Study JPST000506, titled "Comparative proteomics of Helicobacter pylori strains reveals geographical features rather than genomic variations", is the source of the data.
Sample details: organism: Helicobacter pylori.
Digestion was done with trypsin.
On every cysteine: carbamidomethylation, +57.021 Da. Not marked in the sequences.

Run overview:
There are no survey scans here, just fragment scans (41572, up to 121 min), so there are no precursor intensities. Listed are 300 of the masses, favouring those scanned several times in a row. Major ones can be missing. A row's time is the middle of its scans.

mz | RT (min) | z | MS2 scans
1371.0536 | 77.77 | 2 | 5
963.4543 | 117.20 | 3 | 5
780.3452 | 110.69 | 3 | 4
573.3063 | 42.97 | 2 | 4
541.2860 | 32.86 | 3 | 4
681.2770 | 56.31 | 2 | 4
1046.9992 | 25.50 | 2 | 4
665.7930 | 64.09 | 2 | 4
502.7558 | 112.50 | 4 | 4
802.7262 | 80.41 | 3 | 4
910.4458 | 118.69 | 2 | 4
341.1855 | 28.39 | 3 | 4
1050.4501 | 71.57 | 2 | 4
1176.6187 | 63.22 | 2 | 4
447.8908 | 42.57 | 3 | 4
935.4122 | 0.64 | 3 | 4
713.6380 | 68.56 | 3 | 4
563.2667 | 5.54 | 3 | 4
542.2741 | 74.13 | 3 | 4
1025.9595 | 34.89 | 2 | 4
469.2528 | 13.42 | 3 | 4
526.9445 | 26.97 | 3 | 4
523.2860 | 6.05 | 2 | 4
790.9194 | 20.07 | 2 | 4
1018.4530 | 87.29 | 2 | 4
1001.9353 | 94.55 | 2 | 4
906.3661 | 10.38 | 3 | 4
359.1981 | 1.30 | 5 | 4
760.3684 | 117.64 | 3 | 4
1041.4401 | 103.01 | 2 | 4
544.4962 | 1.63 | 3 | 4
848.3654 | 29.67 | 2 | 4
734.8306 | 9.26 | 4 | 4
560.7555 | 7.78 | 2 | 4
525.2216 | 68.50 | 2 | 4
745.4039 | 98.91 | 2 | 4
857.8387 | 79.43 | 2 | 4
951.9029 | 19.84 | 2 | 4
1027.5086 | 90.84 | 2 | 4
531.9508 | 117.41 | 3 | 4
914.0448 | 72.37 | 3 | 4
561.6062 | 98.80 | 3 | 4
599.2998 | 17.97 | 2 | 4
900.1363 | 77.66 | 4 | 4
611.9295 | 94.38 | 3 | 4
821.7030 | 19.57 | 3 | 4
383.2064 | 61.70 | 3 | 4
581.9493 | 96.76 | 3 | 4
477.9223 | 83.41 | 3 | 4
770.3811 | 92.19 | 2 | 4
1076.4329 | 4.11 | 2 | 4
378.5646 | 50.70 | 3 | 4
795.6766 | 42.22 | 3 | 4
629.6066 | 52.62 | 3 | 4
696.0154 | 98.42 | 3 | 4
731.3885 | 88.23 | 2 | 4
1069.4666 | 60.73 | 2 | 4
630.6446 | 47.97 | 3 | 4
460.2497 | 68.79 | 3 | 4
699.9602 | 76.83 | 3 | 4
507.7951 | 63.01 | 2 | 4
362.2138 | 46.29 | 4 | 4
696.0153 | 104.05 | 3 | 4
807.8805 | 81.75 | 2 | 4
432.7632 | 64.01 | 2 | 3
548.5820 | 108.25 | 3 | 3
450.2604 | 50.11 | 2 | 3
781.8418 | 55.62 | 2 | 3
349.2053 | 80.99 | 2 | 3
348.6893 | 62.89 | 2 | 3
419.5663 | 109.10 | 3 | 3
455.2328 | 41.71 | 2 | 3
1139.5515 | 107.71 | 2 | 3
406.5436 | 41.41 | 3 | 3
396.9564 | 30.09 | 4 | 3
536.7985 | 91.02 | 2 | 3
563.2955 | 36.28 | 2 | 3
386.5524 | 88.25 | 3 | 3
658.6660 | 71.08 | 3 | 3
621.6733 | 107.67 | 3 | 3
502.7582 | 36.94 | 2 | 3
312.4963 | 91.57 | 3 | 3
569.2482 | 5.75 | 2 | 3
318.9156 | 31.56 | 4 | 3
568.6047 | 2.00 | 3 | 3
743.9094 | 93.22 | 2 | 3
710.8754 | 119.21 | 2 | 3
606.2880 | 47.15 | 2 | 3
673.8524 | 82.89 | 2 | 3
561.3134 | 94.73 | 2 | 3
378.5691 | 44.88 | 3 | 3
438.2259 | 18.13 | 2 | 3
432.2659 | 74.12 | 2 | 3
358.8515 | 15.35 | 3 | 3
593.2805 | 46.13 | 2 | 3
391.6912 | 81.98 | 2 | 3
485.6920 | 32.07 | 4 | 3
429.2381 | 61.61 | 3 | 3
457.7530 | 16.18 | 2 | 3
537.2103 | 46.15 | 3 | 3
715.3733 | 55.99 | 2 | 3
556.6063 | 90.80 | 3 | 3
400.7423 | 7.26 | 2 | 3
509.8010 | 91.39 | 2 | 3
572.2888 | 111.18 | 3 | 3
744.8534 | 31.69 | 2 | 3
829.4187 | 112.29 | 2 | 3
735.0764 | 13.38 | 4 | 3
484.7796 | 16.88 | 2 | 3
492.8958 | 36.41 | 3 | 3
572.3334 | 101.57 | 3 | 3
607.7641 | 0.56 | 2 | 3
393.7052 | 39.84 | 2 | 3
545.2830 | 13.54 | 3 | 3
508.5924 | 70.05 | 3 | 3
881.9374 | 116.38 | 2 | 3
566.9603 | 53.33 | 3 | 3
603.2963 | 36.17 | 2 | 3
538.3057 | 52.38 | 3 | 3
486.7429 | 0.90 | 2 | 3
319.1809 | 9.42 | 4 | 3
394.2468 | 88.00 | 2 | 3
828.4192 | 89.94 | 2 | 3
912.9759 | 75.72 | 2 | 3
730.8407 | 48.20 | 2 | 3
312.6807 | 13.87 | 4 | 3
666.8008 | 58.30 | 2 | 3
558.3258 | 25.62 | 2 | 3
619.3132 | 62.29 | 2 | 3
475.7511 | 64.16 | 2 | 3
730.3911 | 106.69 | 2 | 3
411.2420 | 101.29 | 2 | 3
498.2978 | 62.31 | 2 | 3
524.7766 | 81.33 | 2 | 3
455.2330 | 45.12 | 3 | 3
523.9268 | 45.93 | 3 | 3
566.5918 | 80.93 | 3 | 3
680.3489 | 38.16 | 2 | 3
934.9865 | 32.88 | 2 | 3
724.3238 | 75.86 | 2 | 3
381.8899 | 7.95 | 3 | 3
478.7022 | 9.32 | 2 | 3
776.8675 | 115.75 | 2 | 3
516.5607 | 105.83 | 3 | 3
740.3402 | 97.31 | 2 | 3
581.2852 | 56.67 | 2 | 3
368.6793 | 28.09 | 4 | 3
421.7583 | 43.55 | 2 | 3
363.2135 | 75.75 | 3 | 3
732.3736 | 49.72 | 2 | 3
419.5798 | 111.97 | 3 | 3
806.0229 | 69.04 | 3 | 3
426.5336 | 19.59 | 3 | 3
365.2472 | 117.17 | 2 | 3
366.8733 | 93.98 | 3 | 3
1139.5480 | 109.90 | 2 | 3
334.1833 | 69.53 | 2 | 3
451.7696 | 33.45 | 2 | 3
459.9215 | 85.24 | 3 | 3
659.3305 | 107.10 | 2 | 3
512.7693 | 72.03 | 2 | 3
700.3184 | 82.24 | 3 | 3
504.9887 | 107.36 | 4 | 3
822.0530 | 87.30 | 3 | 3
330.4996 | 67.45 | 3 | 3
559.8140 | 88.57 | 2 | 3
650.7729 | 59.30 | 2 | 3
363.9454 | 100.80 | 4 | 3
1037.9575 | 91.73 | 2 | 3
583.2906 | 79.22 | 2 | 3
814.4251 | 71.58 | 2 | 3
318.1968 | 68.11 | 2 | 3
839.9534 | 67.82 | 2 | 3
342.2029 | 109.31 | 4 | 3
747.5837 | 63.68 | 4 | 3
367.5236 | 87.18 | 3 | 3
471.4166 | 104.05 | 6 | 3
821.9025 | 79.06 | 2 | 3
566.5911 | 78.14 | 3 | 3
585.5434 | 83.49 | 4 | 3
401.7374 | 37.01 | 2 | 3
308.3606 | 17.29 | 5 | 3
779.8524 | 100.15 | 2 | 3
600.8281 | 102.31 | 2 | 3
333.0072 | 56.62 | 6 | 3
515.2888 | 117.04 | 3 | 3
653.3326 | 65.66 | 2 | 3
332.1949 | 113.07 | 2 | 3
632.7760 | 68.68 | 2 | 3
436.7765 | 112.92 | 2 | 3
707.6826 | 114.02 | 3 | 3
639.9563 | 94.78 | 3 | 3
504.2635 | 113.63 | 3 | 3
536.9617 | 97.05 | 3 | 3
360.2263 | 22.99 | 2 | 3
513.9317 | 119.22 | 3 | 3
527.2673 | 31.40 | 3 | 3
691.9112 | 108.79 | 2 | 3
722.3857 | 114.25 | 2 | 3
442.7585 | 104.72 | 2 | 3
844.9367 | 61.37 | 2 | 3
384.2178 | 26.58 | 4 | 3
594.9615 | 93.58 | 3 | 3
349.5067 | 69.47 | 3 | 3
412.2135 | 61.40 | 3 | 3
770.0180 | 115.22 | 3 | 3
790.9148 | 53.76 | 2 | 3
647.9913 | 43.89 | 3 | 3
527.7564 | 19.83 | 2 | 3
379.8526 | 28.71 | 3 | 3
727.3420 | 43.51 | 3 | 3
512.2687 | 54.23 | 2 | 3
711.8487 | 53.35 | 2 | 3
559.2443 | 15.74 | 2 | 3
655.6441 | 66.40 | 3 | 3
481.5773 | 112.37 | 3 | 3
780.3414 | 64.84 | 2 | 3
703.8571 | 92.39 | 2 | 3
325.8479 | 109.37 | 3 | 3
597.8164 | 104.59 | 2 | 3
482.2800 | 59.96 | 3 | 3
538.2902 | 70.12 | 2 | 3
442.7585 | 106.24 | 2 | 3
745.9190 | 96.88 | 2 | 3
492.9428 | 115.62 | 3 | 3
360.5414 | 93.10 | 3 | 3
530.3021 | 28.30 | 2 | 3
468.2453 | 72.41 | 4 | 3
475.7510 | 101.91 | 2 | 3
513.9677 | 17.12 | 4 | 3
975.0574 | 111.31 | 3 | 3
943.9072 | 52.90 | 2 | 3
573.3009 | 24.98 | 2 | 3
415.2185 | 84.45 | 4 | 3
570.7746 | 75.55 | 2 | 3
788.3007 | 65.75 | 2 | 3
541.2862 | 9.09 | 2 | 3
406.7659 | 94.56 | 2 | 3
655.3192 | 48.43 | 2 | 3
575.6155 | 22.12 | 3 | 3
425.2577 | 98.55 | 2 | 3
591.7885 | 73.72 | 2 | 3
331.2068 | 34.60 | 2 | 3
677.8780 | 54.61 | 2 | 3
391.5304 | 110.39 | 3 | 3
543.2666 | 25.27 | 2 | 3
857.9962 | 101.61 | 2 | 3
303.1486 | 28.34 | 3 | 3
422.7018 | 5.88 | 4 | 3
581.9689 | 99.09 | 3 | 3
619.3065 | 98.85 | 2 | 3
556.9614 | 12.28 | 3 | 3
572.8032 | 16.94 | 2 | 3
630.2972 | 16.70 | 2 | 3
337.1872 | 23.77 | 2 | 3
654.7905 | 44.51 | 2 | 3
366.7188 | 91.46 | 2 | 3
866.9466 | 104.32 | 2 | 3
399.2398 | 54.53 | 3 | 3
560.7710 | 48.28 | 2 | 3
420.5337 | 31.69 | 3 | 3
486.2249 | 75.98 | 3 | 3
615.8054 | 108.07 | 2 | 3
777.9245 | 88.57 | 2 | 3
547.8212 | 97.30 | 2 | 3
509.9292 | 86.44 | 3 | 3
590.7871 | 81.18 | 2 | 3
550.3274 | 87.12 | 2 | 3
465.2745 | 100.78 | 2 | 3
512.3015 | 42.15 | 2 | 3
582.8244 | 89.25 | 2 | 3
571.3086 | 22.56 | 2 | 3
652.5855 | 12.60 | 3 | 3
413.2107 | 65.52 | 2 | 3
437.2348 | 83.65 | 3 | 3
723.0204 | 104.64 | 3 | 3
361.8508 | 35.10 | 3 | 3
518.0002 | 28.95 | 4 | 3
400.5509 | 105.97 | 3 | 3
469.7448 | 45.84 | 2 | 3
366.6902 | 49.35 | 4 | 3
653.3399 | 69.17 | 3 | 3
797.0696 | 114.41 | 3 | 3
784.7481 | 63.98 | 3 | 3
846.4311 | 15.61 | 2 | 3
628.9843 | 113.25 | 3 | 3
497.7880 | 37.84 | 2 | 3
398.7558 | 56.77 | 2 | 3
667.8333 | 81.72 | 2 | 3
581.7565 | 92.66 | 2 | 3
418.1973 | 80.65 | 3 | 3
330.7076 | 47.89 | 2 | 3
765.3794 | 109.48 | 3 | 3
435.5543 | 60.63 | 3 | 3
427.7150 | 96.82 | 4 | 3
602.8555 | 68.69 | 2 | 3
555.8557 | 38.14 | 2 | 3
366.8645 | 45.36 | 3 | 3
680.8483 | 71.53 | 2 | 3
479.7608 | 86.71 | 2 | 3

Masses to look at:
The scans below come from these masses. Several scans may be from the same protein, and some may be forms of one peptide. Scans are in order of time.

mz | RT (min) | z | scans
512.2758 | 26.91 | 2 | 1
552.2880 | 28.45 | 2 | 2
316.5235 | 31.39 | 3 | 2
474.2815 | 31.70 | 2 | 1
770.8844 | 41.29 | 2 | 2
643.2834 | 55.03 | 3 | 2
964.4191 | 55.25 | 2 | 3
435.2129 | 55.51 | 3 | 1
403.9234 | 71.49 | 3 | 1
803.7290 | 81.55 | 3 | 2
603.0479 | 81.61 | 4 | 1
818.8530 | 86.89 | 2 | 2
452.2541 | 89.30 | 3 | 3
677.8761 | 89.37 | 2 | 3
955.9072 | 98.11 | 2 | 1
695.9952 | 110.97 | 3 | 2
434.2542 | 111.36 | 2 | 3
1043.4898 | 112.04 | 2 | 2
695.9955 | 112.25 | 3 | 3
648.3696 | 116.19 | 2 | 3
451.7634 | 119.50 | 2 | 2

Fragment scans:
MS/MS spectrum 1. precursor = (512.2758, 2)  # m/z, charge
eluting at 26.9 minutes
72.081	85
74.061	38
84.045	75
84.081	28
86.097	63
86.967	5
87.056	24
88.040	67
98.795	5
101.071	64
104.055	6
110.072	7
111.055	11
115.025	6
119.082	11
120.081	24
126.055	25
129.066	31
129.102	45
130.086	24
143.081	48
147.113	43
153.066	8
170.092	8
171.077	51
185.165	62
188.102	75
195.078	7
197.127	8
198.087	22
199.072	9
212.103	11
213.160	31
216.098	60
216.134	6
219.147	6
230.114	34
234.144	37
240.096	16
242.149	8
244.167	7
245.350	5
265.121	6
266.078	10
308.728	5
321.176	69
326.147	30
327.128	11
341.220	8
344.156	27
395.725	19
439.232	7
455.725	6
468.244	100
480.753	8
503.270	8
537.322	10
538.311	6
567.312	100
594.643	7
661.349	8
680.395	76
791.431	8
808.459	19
Labelled peaks: 72.081 is imm V; 74.061 is imm T; 84.045 is imm Q-NH3; 84.081 is imm K-NH3; 86.097 is imm L/I; 87.056 is a1; 101.071 is imm Q; 120.081 is imm F; 129.102 is y1-H2O; 130.086 is y1-NH3; 147.113 is y1; 185.165 is int. IV-CO; 188.102 is a2; 198.087 is b2-H2O; 199.072 is b2-NH3; 212.103 is int. TQ-H2O; 213.160 is int. IV; 216.098 is b2; 216.134 is y2-H2O; 230.114 is int. TQ; 234.144 is y2; 242.149 is int. QI; 321.176 is y3; 326.147 is b3-H2O; 327.128 is b3-NH3; 341.220 is int. QIV; 344.156 is b3; 395.725 is y7-H2O^2; 439.232 is b4-H2O; 468.244 is y4; 503.270 is p-H2O^2; 567.312 is y5; 680.395 is y6; 791.431 is y7-NH3; 808.459 is y7
Interpretation: NTQIVFSSK (prob. 99%)
From: Competence protein (BB451_02395, A0AB73R1I2)

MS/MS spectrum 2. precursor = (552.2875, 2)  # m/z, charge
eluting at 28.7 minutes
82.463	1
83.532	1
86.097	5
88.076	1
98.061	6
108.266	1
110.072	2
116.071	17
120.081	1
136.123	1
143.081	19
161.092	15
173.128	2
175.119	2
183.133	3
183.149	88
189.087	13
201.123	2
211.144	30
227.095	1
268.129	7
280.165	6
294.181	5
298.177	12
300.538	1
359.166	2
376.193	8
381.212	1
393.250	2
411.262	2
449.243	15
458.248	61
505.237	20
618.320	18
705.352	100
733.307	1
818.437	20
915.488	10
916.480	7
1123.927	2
Labelled peaks: 86.097 is imm L/I; 161.092 is a2; 173.128 is int. LS-CO; 175.119 is y1; 183.149 is int. PL-CO; 189.087 is b2; 201.123 is int. LS; 211.144 is int. PL; 268.129 is b3-H2O; 280.165 is int. PLS-H2O; 298.177 is int. PLS; 359.166 is y3-NH3; 376.193 is y3; 381.212 is b4-H2O; 411.262 is int. PLSI; 449.243 is y8-H2O^2; 458.248 is y8^2; 505.237 is y4; 618.320 is y5; 705.352 is y6; 818.437 is y7; 915.488 is y8
Interpretation: STPLSIENSR (prob. 99%)
From: Competence protein (BB451_02395, A0AB73R1I2)

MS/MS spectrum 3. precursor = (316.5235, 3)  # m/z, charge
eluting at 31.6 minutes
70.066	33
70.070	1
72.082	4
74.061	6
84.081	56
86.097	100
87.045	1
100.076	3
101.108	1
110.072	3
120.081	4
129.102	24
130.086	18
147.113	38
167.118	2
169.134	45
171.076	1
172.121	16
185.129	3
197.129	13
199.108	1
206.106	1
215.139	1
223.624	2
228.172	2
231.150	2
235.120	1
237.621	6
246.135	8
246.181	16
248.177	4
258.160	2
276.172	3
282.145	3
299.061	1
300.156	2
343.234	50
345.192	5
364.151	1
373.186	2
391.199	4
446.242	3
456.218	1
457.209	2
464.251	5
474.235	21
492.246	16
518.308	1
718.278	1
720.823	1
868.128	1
Labelled peaks: 70.066 is imm P; 72.082 is imm V; 74.061 is y1^2; 84.081 is imm K-NH3; 86.097 is imm L/I; 101.108 is a1; 120.081 is imm F; 129.102 is y1-H2O; 130.086 is y1-NH3; 147.113 is y1; 169.134 is int. PV-CO; 172.121 is y3^2; 197.129 is int. PV; 215.139 is int. TL; 228.172 is y2-H2O; 237.621 is b4-H2O^2; 246.181 is y2; 248.177 is a2; 258.160 is b2-H2O; 276.172 is b2; 343.234 is y3; 364.151 is int. FDT; 373.186 is b3-H2O; 391.199 is b3; 464.251 is a4; 474.235 is b4-H2O; 492.246 is b4
Interpretation: KFDTLPVK (prob. 99%)
From: HrgA protein (DD751_04905, A0A496H7R0)

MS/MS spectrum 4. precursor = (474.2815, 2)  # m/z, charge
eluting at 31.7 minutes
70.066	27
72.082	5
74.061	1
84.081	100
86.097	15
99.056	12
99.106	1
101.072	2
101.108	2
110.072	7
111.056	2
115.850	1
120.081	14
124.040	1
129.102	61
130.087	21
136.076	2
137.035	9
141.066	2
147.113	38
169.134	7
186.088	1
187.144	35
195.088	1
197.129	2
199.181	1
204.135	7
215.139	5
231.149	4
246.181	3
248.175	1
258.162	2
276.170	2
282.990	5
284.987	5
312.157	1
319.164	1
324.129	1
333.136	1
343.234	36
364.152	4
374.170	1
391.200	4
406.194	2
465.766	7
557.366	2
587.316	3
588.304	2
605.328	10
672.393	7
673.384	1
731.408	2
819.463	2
The same neutral mass as scan 3, in a different charge state and at about the same time. The peaks in common include scan 3's b2, b3, y1, y2 and y3.
Labelled peaks: 70.066 is imm P; 72.082 is imm V; 74.061 is imm T; 84.081 is imm K-NH3; 86.097 is imm L/I; 101.108 is a1; 120.081 is imm F; 129.102 is y1-H2O; 130.087 is y1-NH3; 147.113 is y1; 169.134 is int. PV-CO; 187.144 is int. TL-CO; 197.129 is int. PV; 215.139 is int. TL; 246.181 is y2; 248.175 is a2; 258.162 is b2-H2O; 276.170 is b2; 343.234 is y3; 364.152 is int. FDT; 374.170 is b3-NH3; 391.200 is b3; 465.766 is p-NH3^2; 557.366 is y5; 587.316 is b5-H2O; 588.304 is b5-NH3; 605.328 is b5; 672.393 is y6; 819.463 is y7
Interpretation: KFDTLPVK (prob. 99%)
From: HrgA protein (DD751_04905, A0A496H7R0)

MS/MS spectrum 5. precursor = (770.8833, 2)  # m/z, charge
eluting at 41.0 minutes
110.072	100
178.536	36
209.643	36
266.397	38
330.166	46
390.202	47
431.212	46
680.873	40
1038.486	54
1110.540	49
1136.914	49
Labelled peaks: 110.072 is imm H; 330.166 is b3; 390.202 is y3; 431.212 is b4; 1038.486 is b9; 1110.540 is y9
Interpretation: SEITHNELNLNEK (prob. 90%)
From: Competence protein (BB451_02395, A0AB73R1I2)

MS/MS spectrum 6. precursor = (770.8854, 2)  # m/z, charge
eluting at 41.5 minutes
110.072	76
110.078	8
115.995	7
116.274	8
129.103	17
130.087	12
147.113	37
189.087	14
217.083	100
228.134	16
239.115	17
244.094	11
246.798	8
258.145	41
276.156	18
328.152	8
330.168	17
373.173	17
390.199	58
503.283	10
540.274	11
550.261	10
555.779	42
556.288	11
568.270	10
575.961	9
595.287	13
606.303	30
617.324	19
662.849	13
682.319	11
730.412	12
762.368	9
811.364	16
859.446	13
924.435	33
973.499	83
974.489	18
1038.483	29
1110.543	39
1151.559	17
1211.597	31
Same precursor as scan 5. The peaks in common include that scan's b3, b9, y3 and y9.
Labelled peaks: 110.072 is imm H; 129.103 is y1-H2O; 130.087 is y1-NH3; 147.113 is y1; 189.087 is a2; 217.083 is b2; 228.134 is int. LN; 239.115 is int. TH; 244.094 is int. NE; 258.145 is y2-H2O; 276.156 is y2; 330.168 is b3; 373.173 is y3-NH3; 390.199 is y3; 503.283 is y4; 540.274 is a5; 550.261 is b5-H2O; 555.779 is y9^2; 568.270 is b5; 606.303 is y10^2; 617.324 is y5; 662.849 is y11^2; 682.319 is b6; 730.412 is y6; 762.368 is p-NH3^2; 811.364 is b7; 859.446 is y7; 924.435 is b8; 973.499 is y8; 1038.483 is b9; 1110.543 is y9; 1151.559 is b10; 1211.597 is y10
Interpretation: SEITHNELNLNEK (prob. 99%)
From: Competence protein (BB451_02395, A0AB73R1I2)

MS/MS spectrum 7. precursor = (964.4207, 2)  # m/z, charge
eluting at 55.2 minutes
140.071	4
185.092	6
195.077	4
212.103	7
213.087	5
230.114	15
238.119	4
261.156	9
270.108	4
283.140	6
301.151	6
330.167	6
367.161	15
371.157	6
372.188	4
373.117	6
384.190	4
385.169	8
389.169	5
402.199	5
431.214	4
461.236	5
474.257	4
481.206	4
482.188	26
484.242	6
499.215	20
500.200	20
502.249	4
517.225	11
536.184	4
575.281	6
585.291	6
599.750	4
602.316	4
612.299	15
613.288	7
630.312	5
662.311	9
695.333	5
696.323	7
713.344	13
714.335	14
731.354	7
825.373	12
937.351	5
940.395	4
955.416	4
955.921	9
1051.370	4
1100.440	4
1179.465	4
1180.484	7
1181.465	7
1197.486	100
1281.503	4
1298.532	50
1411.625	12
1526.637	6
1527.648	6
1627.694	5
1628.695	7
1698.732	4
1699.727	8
Labelled peaks: 212.103 is b2-H2O; 213.087 is b2-NH3; 230.114 is b2; 261.156 is y2; 283.140 is b3-H2O; 301.151 is b3; 330.167 is int. TDI; 372.188 is y3-H2O; 373.117 is int. PCD; 384.190 is b4-H2O; 385.169 is b4-NH3; 389.169 is int. TATD; 402.199 is b4; 431.214 is int. TDIT; 461.236 is y4; 499.215 is b5-H2O; 500.200 is b5-NH3; 517.225 is b5; 536.184 is int. PCDY; 575.281 is y5; 602.316 is a6; 612.299 is b6-H2O; 613.288 is b6-NH3; 630.312 is b6; 662.311 is y6; 713.344 is b7-H2O; 714.335 is b7-NH3; 731.354 is b7; 825.373 is y7; 940.395 is y8; 955.416 is p-H2O^2; 955.921 is p-H2O^2 M+1; 1100.440 is y9; 1179.465 is y10-H2O; 1197.486 is y10; 1281.503 is y11-NH3; 1298.532 is y11; 1411.625 is y12; 1526.637 is y13; 1527.648 is y13 M+1; 1627.694 is y14; 1628.695 is y14 M+1; 1698.732 is y15; 1699.727 is y15 M+1
Interpretation: QTATDITPCDYSNAENK (prob. 99%)
From: a variant or close relative of Competence protein (BB451_02395, A0AB73R1I2)

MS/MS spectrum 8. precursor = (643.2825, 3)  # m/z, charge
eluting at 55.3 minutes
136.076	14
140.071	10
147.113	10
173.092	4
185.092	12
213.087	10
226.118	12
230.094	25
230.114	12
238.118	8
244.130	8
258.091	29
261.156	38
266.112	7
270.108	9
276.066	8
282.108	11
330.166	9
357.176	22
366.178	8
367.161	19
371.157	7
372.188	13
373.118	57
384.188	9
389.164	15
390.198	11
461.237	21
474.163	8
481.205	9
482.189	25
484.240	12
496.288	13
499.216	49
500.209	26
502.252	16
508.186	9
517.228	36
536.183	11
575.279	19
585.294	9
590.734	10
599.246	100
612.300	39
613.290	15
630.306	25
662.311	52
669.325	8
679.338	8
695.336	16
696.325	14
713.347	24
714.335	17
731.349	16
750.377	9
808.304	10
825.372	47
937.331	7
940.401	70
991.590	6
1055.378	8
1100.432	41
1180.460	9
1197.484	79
Same neutral mass as scan 7, at another charge and at about the same time. The peaks in common include that scan's y2, y4, y5, y6, y7, y8, y9 and y10.
Labelled peaks: 136.076 is imm Y; 147.113 is y1; 173.092 is int. TA; 213.087 is b2-NH3; 230.094 is int. PC-CO; 230.114 is b2; 244.130 is y2-NH3; 258.091 is int. PC; 261.156 is y2; 276.066 is int. CD; 330.166 is int. TDI; 372.188 is y3-H2O; 373.118 is int. PCD; 384.188 is b4-H2O; 389.164 is int. TATD; 390.198 is y3; 461.237 is y4; 474.163 is int. TPCD; 499.216 is b5-H2O; 517.228 is b5; 536.183 is int. PCDY; 575.279 is y5; 590.734 is y10-NH3^2; 599.246 is y10^2; 612.300 is b6-H2O; 613.290 is b6-NH3; 630.306 is b6; 662.311 is y6; 713.347 is b7-H2O; 714.335 is b7-NH3; 731.349 is b7; 825.372 is y7; 940.401 is y8; 1100.432 is y9; 1180.460 is y10-NH3; 1197.484 is y10
Interpretation: QTATDITPCDYSNAENK (prob. 99%)
From: a variant or close relative of Competence protein (BB451_02395, A0AB73R1I2)

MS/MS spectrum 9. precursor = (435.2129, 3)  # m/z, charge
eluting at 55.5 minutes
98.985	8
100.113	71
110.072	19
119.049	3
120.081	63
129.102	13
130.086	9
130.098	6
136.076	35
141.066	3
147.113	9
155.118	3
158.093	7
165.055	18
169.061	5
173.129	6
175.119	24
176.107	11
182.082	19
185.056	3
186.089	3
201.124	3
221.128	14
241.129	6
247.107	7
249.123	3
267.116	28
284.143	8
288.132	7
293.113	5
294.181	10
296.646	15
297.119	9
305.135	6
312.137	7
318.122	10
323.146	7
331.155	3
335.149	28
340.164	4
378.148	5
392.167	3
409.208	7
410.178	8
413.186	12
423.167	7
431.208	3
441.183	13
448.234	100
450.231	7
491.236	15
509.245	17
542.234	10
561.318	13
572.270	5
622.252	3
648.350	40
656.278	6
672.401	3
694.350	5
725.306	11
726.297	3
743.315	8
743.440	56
Labelled peaks: no ion series assigned
Interpretation: unassigned

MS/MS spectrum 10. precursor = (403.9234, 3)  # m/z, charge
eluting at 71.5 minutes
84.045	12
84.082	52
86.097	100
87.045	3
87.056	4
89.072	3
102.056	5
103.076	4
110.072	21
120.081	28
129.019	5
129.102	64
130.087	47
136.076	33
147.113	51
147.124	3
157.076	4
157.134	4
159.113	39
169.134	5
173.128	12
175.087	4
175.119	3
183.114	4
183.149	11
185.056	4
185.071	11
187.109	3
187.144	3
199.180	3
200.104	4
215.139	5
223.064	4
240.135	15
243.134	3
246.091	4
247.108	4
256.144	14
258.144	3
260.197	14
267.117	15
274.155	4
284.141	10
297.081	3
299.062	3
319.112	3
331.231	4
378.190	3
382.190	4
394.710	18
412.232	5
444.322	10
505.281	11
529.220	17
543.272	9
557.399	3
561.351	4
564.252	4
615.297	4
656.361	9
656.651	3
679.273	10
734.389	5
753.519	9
Labelled peaks: 84.045 is imm E-H2O; 84.082 is imm K-NH3; 86.097 is imm L/I; 102.056 is imm E; 129.102 is y1-H2O; 130.087 is y1-NH3; 147.113 is y1; 200.104 is b2; 260.197 is y2; 331.231 is y3; 444.322 is y4; 557.399 is y5; 561.351 is y10-NH3^2; 753.519 is y7
Interpretation: AQEKPVLIALK (prob. 90%)
From: HrgA protein (DD751_04905, A0A496H7R0)

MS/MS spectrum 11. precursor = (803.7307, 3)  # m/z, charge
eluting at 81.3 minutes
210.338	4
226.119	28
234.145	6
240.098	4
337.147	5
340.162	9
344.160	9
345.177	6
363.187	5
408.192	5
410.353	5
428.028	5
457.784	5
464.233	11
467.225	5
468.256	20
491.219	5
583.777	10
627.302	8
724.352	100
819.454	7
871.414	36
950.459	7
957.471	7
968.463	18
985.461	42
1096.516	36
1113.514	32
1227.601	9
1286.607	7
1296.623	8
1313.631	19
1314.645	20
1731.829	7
Labelled peaks: 226.119 is b2; 234.145 is y2; 340.162 is b3; 345.177 is y3-H2O; 363.187 is y3; 408.192 is int. FPY; 464.233 is y4; 468.256 is b4; 583.777 is b11-NH3^2; 627.302 is y5; 724.352 is y6; 871.414 is y7; 950.459 is b9-H2O; 968.463 is b9; 985.461 is y8; 1113.514 is y9; 1296.623 is y11-NH3; 1313.631 is y11; 1314.645 is y11 M+1
Interpretation: PQNKPTSSQQSLQNFPYTESK (prob. 99%)
From: a variant or close relative of Competence protein (BB451_02395, A0AB73R1I2)

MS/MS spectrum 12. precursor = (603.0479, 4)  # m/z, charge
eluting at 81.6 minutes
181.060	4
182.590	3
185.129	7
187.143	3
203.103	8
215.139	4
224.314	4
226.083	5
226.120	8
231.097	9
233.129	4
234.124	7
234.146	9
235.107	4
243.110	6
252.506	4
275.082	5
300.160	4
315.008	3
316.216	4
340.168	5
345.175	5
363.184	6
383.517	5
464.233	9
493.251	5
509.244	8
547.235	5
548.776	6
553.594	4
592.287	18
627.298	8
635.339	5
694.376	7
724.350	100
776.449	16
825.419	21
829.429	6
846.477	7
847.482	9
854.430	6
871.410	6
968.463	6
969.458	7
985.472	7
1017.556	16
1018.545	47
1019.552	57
Same neutral mass as scan 11, at another charge and at about the same time. Recurring here: scan 11's b9, y2, y3, y4, y5, y6, y7 and y8.
Labelled peaks: 226.120 is b2; 234.146 is y2; 340.168 is b3; 345.175 is y3-H2O; 363.184 is y3; 464.233 is y4; 548.776 is b10^2; 592.287 is b11^2; 627.298 is y5; 724.350 is y6; 871.410 is y7; 968.463 is b9; 969.458 is b9 M+1; 985.472 is y8
Interpretation: PQNKPTSSQQSLQNFPYTESK (prob. 99%)
From: a variant or close relative of Competence protein (BB451_02395, A0AB73R1I2)

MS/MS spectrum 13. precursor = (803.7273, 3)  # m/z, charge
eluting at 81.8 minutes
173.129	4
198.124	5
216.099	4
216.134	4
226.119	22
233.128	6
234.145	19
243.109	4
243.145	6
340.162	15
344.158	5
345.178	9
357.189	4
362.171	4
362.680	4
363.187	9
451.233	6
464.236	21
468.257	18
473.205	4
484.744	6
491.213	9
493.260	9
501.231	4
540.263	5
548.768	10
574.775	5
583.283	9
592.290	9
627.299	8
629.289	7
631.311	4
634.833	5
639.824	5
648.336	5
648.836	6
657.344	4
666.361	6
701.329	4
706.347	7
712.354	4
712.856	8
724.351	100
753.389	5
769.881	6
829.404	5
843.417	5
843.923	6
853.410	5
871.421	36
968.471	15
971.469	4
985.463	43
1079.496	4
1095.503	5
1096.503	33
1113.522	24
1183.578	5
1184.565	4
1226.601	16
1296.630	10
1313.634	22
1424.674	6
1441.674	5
Same neutral mass as scan 12, in a different charge state and at about the same time. Shared peaks include scan 12's b11^2, y2, y3, y4, y5, y6, y7 and y8.
Labelled peaks: 198.124 is a2; 216.099 is int. SQ; 216.134 is y2-H2O; 226.119 is b2; 234.145 is y2; 243.109 is int. QN; 243.145 is int. NK; 340.162 is b3; 344.158 is int. SQQ; 345.178 is y3-H2O; 362.171 is int. PYT; 362.680 is y6^2; 363.187 is y3; 451.233 is b4-NH3; 464.236 is y4; 468.257 is b4; 484.744 is b9^2; 491.213 is int. PYTE; 501.231 is int. PTSSQ; 540.263 is b10-NH3^2; 548.768 is b10^2; 583.283 is b11-H2O^2; 592.290 is b11^2; 627.299 is y5; 629.289 is int. PTSSQQ; 639.824 is b12-H2O^2; 648.836 is b12^2; 666.361 is b6; 706.347 is y6-H2O; 712.354 is y12-H2O^2; 712.856 is b13^2; 724.351 is y6; 753.389 is b7; 769.881 is b14^2; 843.417 is b15^2; 843.923 is b15^2 M+1; 853.410 is y7-H2O; 871.421 is y7; 968.471 is b9; 971.469 is y17^2; 985.463 is y8; 1095.503 is y9-H2O; 1096.503 is y9-NH3; 1113.522 is y9; 1183.578 is b11; 1226.601 is y10; 1313.634 is y11; 1424.674 is y12-NH3
Interpretation: PQNKPTSSQQSLQNFPYTESK (prob. 99%)
From: a variant or close relative of Competence protein (BB451_02395, A0AB73R1I2)

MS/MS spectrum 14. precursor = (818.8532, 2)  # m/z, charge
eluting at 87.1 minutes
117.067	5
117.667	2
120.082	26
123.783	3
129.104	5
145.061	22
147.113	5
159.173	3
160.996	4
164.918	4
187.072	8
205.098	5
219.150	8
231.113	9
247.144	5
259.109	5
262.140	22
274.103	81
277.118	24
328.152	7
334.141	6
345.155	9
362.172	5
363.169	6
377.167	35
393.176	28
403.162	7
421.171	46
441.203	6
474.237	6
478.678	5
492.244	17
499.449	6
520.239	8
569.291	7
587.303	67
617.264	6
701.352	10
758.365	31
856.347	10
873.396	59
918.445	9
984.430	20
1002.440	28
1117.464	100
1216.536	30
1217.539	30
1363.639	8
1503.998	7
Labelled peaks: 117.067 is a2; 120.082 is imm F; 129.104 is y1-H2O; 145.061 is b2; 147.113 is y1; 187.072 is int. GE; 219.150 is int. FV-CO; 247.144 is int. FV; 259.109 is int. EF-H2O; 262.140 is y2; 274.103 is b3; 277.118 is int. EF; 334.141 is int. GEF; 362.172 is int. FVD; 377.167 is y3; 393.176 is a4; 403.162 is b4-H2O; 421.171 is b4; 492.244 is a5; 520.239 is b5; 569.291 is y5-H2O; 587.303 is y5; 617.264 is b6-H2O; 701.352 is y6; 758.365 is y7; 873.396 is y8; 984.430 is y9-H2O; 1002.440 is y9; 1117.464 is y10; 1216.536 is y11; 1217.539 is y11 M+1
Interpretation: SGEFVDEN(+0.98)GNPIDDK (prob. 99%)
From: Cag pathogenicity island protein 7 (cag7, A0A2Z5VER1)

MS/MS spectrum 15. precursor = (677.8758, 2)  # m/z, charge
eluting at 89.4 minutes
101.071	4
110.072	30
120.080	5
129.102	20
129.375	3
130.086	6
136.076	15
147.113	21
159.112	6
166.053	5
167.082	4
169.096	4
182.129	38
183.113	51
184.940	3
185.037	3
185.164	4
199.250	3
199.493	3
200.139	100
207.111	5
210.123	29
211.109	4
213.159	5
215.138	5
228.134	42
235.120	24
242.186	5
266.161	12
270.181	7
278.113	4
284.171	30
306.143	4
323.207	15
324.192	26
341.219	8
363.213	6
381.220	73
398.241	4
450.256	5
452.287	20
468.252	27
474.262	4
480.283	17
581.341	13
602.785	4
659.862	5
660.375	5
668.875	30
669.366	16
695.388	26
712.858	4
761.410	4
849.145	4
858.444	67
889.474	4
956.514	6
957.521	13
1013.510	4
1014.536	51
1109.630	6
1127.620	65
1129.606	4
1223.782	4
Labelled peaks: 101.071 is a1; 110.072 is imm H; 129.102 is y1-H2O; 130.086 is y1-NH3; 136.076 is imm Y; 147.113 is y1; 185.164 is int. VL-CO; 200.139 is a2; 210.123 is b2-H2O; 211.109 is b2-NH3; 213.159 is int. VL; 228.134 is b2; 235.120 is int. PH; 266.161 is y2-H2O; 270.181 is int. VLG; 278.113 is int. YN; 284.171 is y2; 323.207 is b3-H2O; 324.192 is b3-NH3; 341.219 is b3; 363.213 is y3-H2O; 381.220 is y3; 398.241 is b4; 468.252 is y4; 480.283 is b5-NH3; 581.341 is y5; 660.375 is b6; 668.875 is p-H2O^2; 669.366 is p-NH3^2; 695.388 is y6; 858.444 is y7; 956.514 is b9-H2O; 957.521 is y8; 1014.536 is y9; 1127.620 is y10
Interpretation: QVLGVYNISPHK (prob. 99%)
From: Competence protein (BB451_02395, A0AB73R1I2)

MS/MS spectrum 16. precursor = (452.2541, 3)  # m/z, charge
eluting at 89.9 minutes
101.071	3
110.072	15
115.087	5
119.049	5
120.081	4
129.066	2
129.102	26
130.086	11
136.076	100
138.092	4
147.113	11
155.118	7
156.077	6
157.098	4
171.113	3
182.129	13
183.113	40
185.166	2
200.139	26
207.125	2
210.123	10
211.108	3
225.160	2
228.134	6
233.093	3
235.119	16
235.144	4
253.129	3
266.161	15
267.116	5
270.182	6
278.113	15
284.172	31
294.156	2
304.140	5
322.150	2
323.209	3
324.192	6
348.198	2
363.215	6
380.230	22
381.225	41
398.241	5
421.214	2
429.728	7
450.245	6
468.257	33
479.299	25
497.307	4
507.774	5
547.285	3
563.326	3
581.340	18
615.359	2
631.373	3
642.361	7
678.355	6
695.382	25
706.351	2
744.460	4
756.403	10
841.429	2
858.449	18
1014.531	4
The same neutral mass as scan 15, in a different charge state and at about the same time. Shared peaks include that scan's y1, y2, y3, y4, y5, y6, y7 and y9.
Labelled peaks: 101.071 is a1; 110.072 is imm H; 129.102 is y1-H2O; 130.086 is y1-NH3; 136.076 is imm Y; 147.113 is y1; 157.098 is int. GV; 171.113 is int. LG; 200.139 is a2; 207.125 is int. PH-CO; 210.123 is b2-H2O; 211.108 is b2-NH3; 228.134 is b2; 235.119 is int. PH; 266.161 is y2-H2O; 270.182 is int. VLG; 278.113 is int. YN; 284.172 is y2; 304.140 is int. SPH-H2O; 322.150 is int. SPH; 323.209 is b3-H2O; 324.192 is b3-NH3; 348.198 is y6^2; 363.215 is y3-H2O; 380.230 is b4-H2O; 381.225 is y3; 398.241 is b4; 421.214 is y7-NH3^2; 429.728 is y7^2; 450.245 is y4-H2O; 468.257 is y4; 479.299 is b5-H2O; 497.307 is b5; 507.774 is y9^2; 563.326 is y5-H2O; 581.340 is y5; 642.361 is b6-H2O; 678.355 is y6-NH3; 695.382 is y6; 756.403 is b7-H2O; 841.429 is y7-NH3; 858.449 is y7; 1014.531 is y9
Interpretation: QVLGVYNISPHK (prob. 99%)
From: Competence protein (BB451_02395, A0AB73R1I2)

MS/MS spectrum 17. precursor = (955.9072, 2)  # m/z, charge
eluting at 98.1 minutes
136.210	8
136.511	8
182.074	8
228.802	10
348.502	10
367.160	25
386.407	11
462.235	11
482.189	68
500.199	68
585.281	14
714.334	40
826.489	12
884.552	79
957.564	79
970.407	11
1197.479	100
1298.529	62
Relative to scan 8, the neutral mass is about 17.03 Da lighter. The peaks in common include that scan's y10. Moved by the same mass: that scan's b5 to 500.199, b7 to 714.334.
Labelled peaks: 367.160 is b4-H2O; 482.189 is b5-H2O; 500.199 is b5; 714.334 is b7; 1197.479 is y10; 1298.529 is y11
Interpretation: (-17.03)-QTATDITPCDYSNAENK (prob. 60%)
From: a variant or close relative of Competence protein (BB451_02395, A0AB73R1I2), if the peptide is right

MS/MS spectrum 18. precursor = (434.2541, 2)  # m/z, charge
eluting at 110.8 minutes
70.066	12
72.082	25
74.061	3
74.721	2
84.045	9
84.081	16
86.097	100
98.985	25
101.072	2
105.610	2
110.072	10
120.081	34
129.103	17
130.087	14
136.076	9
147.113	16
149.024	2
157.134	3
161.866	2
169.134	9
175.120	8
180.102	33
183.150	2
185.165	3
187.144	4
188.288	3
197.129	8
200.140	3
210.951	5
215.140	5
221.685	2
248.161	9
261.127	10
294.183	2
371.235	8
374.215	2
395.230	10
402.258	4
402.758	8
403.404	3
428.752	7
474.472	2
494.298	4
Labelled peaks: 72.082 is imm V; 74.061 is imm T; 84.081 is imm K-NH3; 86.097 is imm L/I; 120.081 is imm F; 129.103 is y1-H2O; 130.087 is y1-NH3; 147.113 is y1; 197.129 is b2-CH4SO; 248.161 is y2; 261.127 is b2; 374.215 is b3; 395.230 is y3; 402.258 is p-CH4SO^2; 494.298 is y4
Interpretation: LM(+15.99)IVFTK (prob. 99%)
From: Cag pathogenicity island protein 7 (cag7, A0A2Z5VER1)

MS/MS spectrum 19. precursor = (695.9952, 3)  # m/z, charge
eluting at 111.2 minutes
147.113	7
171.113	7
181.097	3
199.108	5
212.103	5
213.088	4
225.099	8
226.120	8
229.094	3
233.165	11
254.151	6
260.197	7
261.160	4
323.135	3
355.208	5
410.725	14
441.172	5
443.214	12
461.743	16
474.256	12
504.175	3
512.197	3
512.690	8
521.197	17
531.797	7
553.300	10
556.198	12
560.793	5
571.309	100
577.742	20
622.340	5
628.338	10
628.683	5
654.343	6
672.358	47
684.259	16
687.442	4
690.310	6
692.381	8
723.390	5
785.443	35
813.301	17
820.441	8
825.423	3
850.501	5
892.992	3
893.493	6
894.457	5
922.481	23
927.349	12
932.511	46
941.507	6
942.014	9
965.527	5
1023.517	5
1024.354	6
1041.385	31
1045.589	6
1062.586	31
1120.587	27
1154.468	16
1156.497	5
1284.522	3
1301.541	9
Labelled peaks: 147.113 is y1; 171.113 is int. TP-CO; 181.097 is int. TP-H2O; 199.108 is int. TP; 225.099 is b2; 229.094 is int. NN; 233.165 is int. LF-CO; 261.160 is int. LF; 441.172 is b4; 474.256 is y4; 512.197 is b9-H2O^2; 512.690 is b9-NH3^2; 521.197 is b9^2; 553.300 is y5-H2O; 556.198 is b5; 571.309 is y5; 577.742 is b10^2; 628.338 is y11-H2O^2; 654.343 is y6-H2O; 672.358 is y6; 684.259 is b6; 785.443 is y7; 813.301 is b7; 927.349 is b8; 932.511 is y8; 1024.354 is b9-NH3; 1041.385 is b9; 1045.589 is y9; 1154.468 is b10; 1284.522 is b11-NH3; 1301.541 is b11
Interpretation: HSSEDQENNLFITPPTEK (prob. 99%)
From: Competence protein (BB451_02395, A0AB73R1I2)

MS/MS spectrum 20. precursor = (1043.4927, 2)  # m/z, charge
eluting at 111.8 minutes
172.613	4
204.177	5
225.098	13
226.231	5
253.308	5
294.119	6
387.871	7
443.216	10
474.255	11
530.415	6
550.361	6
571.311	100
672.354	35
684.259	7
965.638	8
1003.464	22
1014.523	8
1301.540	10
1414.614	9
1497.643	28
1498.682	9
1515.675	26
The same neutral mass as scan 19, in a different charge state. Recurring here: scan 19's b2, b6, b11, y4, y5 and y6.
Labelled peaks: 225.098 is b2; 294.119 is b3-H2O; 474.255 is y4; 571.311 is y5; 672.354 is y6; 684.259 is b6; 1301.540 is b11; 1414.614 is b12; 1497.643 is b13-H2O; 1515.675 is b13
Interpretation: HSSEDQENNLFITPPTEK (prob. 90%)
From: Competence protein (BB451_02395, A0AB73R1I2)

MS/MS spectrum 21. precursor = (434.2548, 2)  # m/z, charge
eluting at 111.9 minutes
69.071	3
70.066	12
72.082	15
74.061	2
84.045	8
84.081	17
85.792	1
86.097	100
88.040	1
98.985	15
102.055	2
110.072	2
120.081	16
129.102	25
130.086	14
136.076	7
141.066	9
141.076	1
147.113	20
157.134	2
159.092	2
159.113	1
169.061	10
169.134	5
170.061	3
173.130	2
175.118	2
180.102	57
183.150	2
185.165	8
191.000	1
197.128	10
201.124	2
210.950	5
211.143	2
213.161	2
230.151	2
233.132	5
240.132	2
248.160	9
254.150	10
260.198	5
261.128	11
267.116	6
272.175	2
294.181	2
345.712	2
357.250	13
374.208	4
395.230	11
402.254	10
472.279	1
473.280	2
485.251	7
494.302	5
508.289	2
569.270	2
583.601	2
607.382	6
The same precursor as scan 18. Shared peaks include that scan's b2, b3, y1, y2, y3 and y4.
Labelled peaks: 72.082 is imm V; 74.061 is imm T; 84.081 is imm K-NH3; 86.097 is imm L/I; 120.081 is imm F; 129.102 is y1-H2O; 130.086 is y1-NH3; 147.113 is y1; 185.165 is int. IV-CO; 197.128 is b2-CH4SO; 213.161 is int. IV; 230.151 is y2-H2O; 233.132 is a2; 248.160 is y2; 261.128 is b2; 374.208 is b3; 395.230 is y3; 402.254 is p-CH4SO^2; 473.280 is b4; 494.302 is y4; 607.382 is y5
Interpretation: LM(+15.99)IVFTK (prob. 99%)
From: Cag pathogenicity island protein 7 (cag7, A0A2Z5VER1)

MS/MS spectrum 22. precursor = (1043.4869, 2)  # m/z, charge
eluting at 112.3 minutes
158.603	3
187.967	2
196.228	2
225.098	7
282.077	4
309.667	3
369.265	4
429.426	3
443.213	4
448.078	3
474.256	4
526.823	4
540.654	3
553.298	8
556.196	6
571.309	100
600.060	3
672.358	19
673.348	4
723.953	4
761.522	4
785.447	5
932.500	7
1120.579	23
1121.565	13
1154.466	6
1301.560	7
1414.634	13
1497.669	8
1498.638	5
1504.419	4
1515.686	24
The same neutral mass as scan 19, in a different charge state. Recurring here: scan 19's b5, b10, b11, y4, y5, y6, y7 and y8.
Labelled peaks: 225.098 is b2; 474.256 is y4; 553.298 is y5-H2O; 556.196 is b5; 571.309 is y5; 672.358 is y6; 785.447 is y7; 932.500 is y8; 1154.466 is b10; 1301.560 is b11; 1414.634 is b12; 1497.669 is b13-H2O; 1498.638 is b13-NH3; 1515.686 is b13
Interpretation: HSSEDQENNLFITPPTEK (prob. 90%)
From: Competence protein (BB451_02395, A0AB73R1I2)

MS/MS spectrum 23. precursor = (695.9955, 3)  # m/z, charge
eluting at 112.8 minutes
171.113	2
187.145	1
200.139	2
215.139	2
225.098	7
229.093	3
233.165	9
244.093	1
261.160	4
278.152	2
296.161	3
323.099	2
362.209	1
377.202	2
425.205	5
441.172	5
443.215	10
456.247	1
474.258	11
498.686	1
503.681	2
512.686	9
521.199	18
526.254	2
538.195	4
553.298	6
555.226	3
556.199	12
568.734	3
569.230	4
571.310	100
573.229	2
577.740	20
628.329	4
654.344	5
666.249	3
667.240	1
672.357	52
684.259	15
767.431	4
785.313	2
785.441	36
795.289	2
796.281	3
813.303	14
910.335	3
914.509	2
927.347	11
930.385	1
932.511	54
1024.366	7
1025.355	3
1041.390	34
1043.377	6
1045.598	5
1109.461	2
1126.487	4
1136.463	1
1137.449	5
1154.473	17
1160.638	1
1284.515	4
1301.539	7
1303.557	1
The same precursor as scan 19, but 2 min later. The peaks in common include scan 19's b10^2, b11, y4, y5, y6, y7, y8 and y9.
Labelled peaks: 187.145 is int. IT-CO; 215.139 is int. IT; 225.098 is b2; 229.093 is int. NN; 233.165 is int. LF-CO; 244.093 is int. DQ; 261.160 is int. LF; 278.152 is int. TPP-H2O; 296.161 is int. TPP; 362.209 is int. FIT; 377.202 is y3; 425.205 is int. PPTE; 441.172 is b4; 456.247 is y4-H2O; 474.258 is y4; 512.686 is b9-NH3^2; 521.199 is b9^2; 538.195 is b5-H2O; 553.298 is y5-H2O; 556.199 is b5; 568.734 is b10-H2O^2; 569.230 is b10-NH3^2; 571.310 is y5; 577.740 is b10^2; 654.344 is y6-H2O; 666.249 is b6-H2O; 667.240 is b6-NH3; 672.357 is y6; 684.259 is b6; 767.431 is y7-H2O; 785.313 is a7; 785.441 is y7; 795.289 is b7-H2O; 796.281 is b7-NH3; 813.303 is b7; 927.347 is b8; 932.511 is y8; 1024.366 is b9-NH3; 1041.390 is b9; 1045.598 is y9; 1136.463 is b10-H2O; 1137.449 is b10-NH3; 1154.473 is b10; 1284.515 is b11-NH3; 1301.539 is b11
Interpretation: HSSEDQENNLFITPPTEK (prob. 99%)
From: Competence protein (BB451_02395, A0AB73R1I2)

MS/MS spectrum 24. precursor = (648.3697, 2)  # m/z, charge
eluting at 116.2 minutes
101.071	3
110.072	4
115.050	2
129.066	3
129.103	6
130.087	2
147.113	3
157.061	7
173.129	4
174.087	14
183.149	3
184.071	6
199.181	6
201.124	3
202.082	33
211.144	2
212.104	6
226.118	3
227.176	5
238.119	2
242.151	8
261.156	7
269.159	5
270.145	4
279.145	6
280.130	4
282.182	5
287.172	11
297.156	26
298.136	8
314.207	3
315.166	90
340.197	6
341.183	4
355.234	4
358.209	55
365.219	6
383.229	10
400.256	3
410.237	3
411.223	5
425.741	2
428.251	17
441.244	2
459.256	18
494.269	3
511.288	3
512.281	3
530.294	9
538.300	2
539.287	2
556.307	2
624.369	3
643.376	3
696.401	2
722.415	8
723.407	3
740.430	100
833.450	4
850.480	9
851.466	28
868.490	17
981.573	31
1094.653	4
Labelled peaks: 101.071 is imm Q; 129.103 is y1-H2O; 130.087 is y1-NH3; 147.113 is y1; 173.129 is int. SL-CO; 174.087 is a2; 183.149 is int. PL-CO; 184.071 is b2-H2O; 199.181 is int. LL-CO; 201.124 is int. SL; 202.082 is b2; 211.144 is int. PL; 212.104 is int. PN; 226.118 is int. QP; 227.176 is int. LL; 242.151 is int. LQ; 261.156 is y2; 270.145 is int. ATP; 282.182 is int. PLA; 287.172 is a3; 297.156 is b3-H2O; 298.136 is b3-NH3; 314.207 is int. SLL; 315.166 is b3; 340.197 is y3-H2O; 341.183 is y3-NH3; 355.234 is int. LLQ; 358.209 is y3; 383.229 is int. PLAT; 400.256 is a4; 410.237 is b4-H2O; 411.223 is b4-NH3; 425.741 is y8-H2O^2; 428.251 is b4; 441.244 is y4-H2O; 459.256 is y4; 512.281 is y5-H2O; 530.294 is y5; 538.300 is b5-H2O; 539.287 is b5-NH3; 556.307 is b5; 643.376 is y6; 722.415 is y7-H2O; 723.407 is y7-NH3; 740.430 is y7; 850.480 is y8-H2O; 851.466 is y8-NH3; 868.490 is y8; 981.573 is y9; 1094.653 is y10
Interpretation: NSLLQPLATPNK (prob. 99%)
From: a variant or close relative of Competence protein (BB451_02395, A0AB73R1I2)

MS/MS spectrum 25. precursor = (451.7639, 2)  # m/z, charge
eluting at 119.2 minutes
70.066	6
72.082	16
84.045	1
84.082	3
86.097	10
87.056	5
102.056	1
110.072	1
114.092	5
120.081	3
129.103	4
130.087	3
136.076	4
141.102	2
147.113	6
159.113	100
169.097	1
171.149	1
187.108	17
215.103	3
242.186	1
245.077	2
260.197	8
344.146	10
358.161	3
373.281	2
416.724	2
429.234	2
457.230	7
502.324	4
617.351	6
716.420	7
Labelled peaks: 72.082 is imm V; 84.045 is imm E-H2O; 84.082 is imm K-NH3; 86.097 is imm L/I; 102.056 is imm E; 129.103 is y1-H2O; 130.087 is y1-NH3; 147.113 is y1; 159.113 is a2; 169.097 is b2-H2O; 187.108 is b2; 215.103 is int. VD; 242.186 is y2-H2O; 245.077 is int. DE; 260.197 is y2; 344.146 is int. VDE; 358.161 is int. DEI; 373.281 is y3; 457.230 is int. VDEI; 502.324 is y4; 617.351 is y5; 716.420 is y6
Interpretation: SVVDEIIK (prob. 99%)
From: Cag pathogenicity island protein 7 (cag7, A0A2Z5VER1)

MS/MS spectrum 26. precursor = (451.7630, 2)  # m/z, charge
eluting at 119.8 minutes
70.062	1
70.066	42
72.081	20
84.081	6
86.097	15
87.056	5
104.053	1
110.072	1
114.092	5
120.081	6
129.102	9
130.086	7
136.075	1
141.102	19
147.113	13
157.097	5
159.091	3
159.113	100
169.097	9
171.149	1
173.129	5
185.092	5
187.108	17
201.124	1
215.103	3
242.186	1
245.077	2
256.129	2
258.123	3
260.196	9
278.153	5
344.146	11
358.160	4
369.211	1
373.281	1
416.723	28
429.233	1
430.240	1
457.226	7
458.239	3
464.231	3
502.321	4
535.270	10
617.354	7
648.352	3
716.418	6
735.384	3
Same precursor as scan 25. The peaks in common include scan 25's b2, y1, y2, y3, y4, y5 and y6.
Labelled peaks: 72.081 is imm V; 84.081 is imm K-NH3; 86.097 is imm L/I; 129.102 is y1-H2O; 130.086 is y1-NH3; 147.113 is y1; 159.113 is a2; 169.097 is b2-H2O; 187.108 is b2; 215.103 is int. VD; 242.186 is y2-H2O; 245.077 is int. DE; 260.196 is y2; 344.146 is int. VDE; 358.160 is int. DEI; 373.281 is y3; 457.226 is int. VDEI; 502.321 is y4; 617.354 is y5; 716.418 is y6
Interpretation: SVVDEIIK (prob. 99%)
From: Cag pathogenicity island protein 7 (cag7, A0A2Z5VER1)
Likely co-fragmented peptide: APSIAWMK (2+), giving 256.129 is b3; 278.153 is y2; 369.211 is b4; 464.231 is y3; 535.270 is y4; 648.352 is y5; 735.384 is y6

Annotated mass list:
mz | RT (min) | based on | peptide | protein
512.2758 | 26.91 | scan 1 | NTQIVFSSK | Competence protein (A0AB73R1I2)
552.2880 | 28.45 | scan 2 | STPLSIENSR | Competence protein (A0AB73R1I2)
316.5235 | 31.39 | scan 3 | KFDTLPVK | HrgA protein (A0A496H7R0)
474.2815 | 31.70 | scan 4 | KFDTLPVK | HrgA protein (A0A496H7R0)
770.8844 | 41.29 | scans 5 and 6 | SEITHNELNLNEK | Competence protein (A0AB73R1I2)
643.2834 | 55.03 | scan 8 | QTATDITPCDYSNAENK | a variant or close relative of Competence protein (A0AB73R1I2)
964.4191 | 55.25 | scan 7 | QTATDITPCDYSNAENK | a variant or close relative of Competence protein (A0AB73R1I2)
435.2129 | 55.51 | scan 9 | unknown | -
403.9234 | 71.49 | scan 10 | AQEKPVLIALK | HrgA protein (A0A496H7R0)
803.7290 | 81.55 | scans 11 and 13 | PQNKPTSSQQSLQNFPYTESK | a variant or close relative of Competence protein (A0AB73R1I2)
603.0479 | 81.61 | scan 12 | PQNKPTSSQQSLQNFPYTESK | a variant or close relative of Competence protein (A0AB73R1I2)
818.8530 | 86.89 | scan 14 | SGEFVDEN(+0.98)GNPIDDK | cag7
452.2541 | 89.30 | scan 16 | QVLGVYNISPHK | Competence protein (A0AB73R1I2)
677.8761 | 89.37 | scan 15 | QVLGVYNISPHK | Competence protein (A0AB73R1I2)
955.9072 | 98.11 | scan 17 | (-17.03)-QTATDITPCDYSNAENK (uncertain) | a variant or close relative of Competence protein (A0AB73R1I2), if the peptide is right
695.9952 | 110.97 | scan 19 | HSSEDQENNLFITPPTEK | Competence protein (A0AB73R1I2)
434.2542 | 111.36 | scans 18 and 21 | LM(+15.99)IVFTK | cag7
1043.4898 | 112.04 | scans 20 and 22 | HSSEDQENNLFITPPTEK | Competence protein (A0AB73R1I2)
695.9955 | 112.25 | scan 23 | HSSEDQENNLFITPPTEK | Competence protein (A0AB73R1I2)
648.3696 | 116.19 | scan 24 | NSLLQPLATPNK | a variant or close relative of Competence protein (A0AB73R1I2)
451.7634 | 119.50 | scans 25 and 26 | SVVDEIIK | cag7

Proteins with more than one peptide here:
- Scans 1, 2, 5, 6, 7, 8, 11, 12, 13, 15, 16, 19, 20, 22, 23 and 24: 8 peptides of Competence protein (BB451_02395, A0AB73R1I2) or of its close relatives. Scan 17 may belong here too.
- Scans 3, 4 and 10: 2 peptides of HrgA protein (DD751_04905, A0A496H7R0). These scans cover residues 71-81 and 174-181 of its 318 residues.
- Scans 14, 18, 21, 25 and 26: 3 peptides of Cag pathogenicity island protein 7 (cag7, A0A2Z5VER1). These scans cover residues 1654-1668, 1757-1763 and 1901-1908 of its 1929 residues.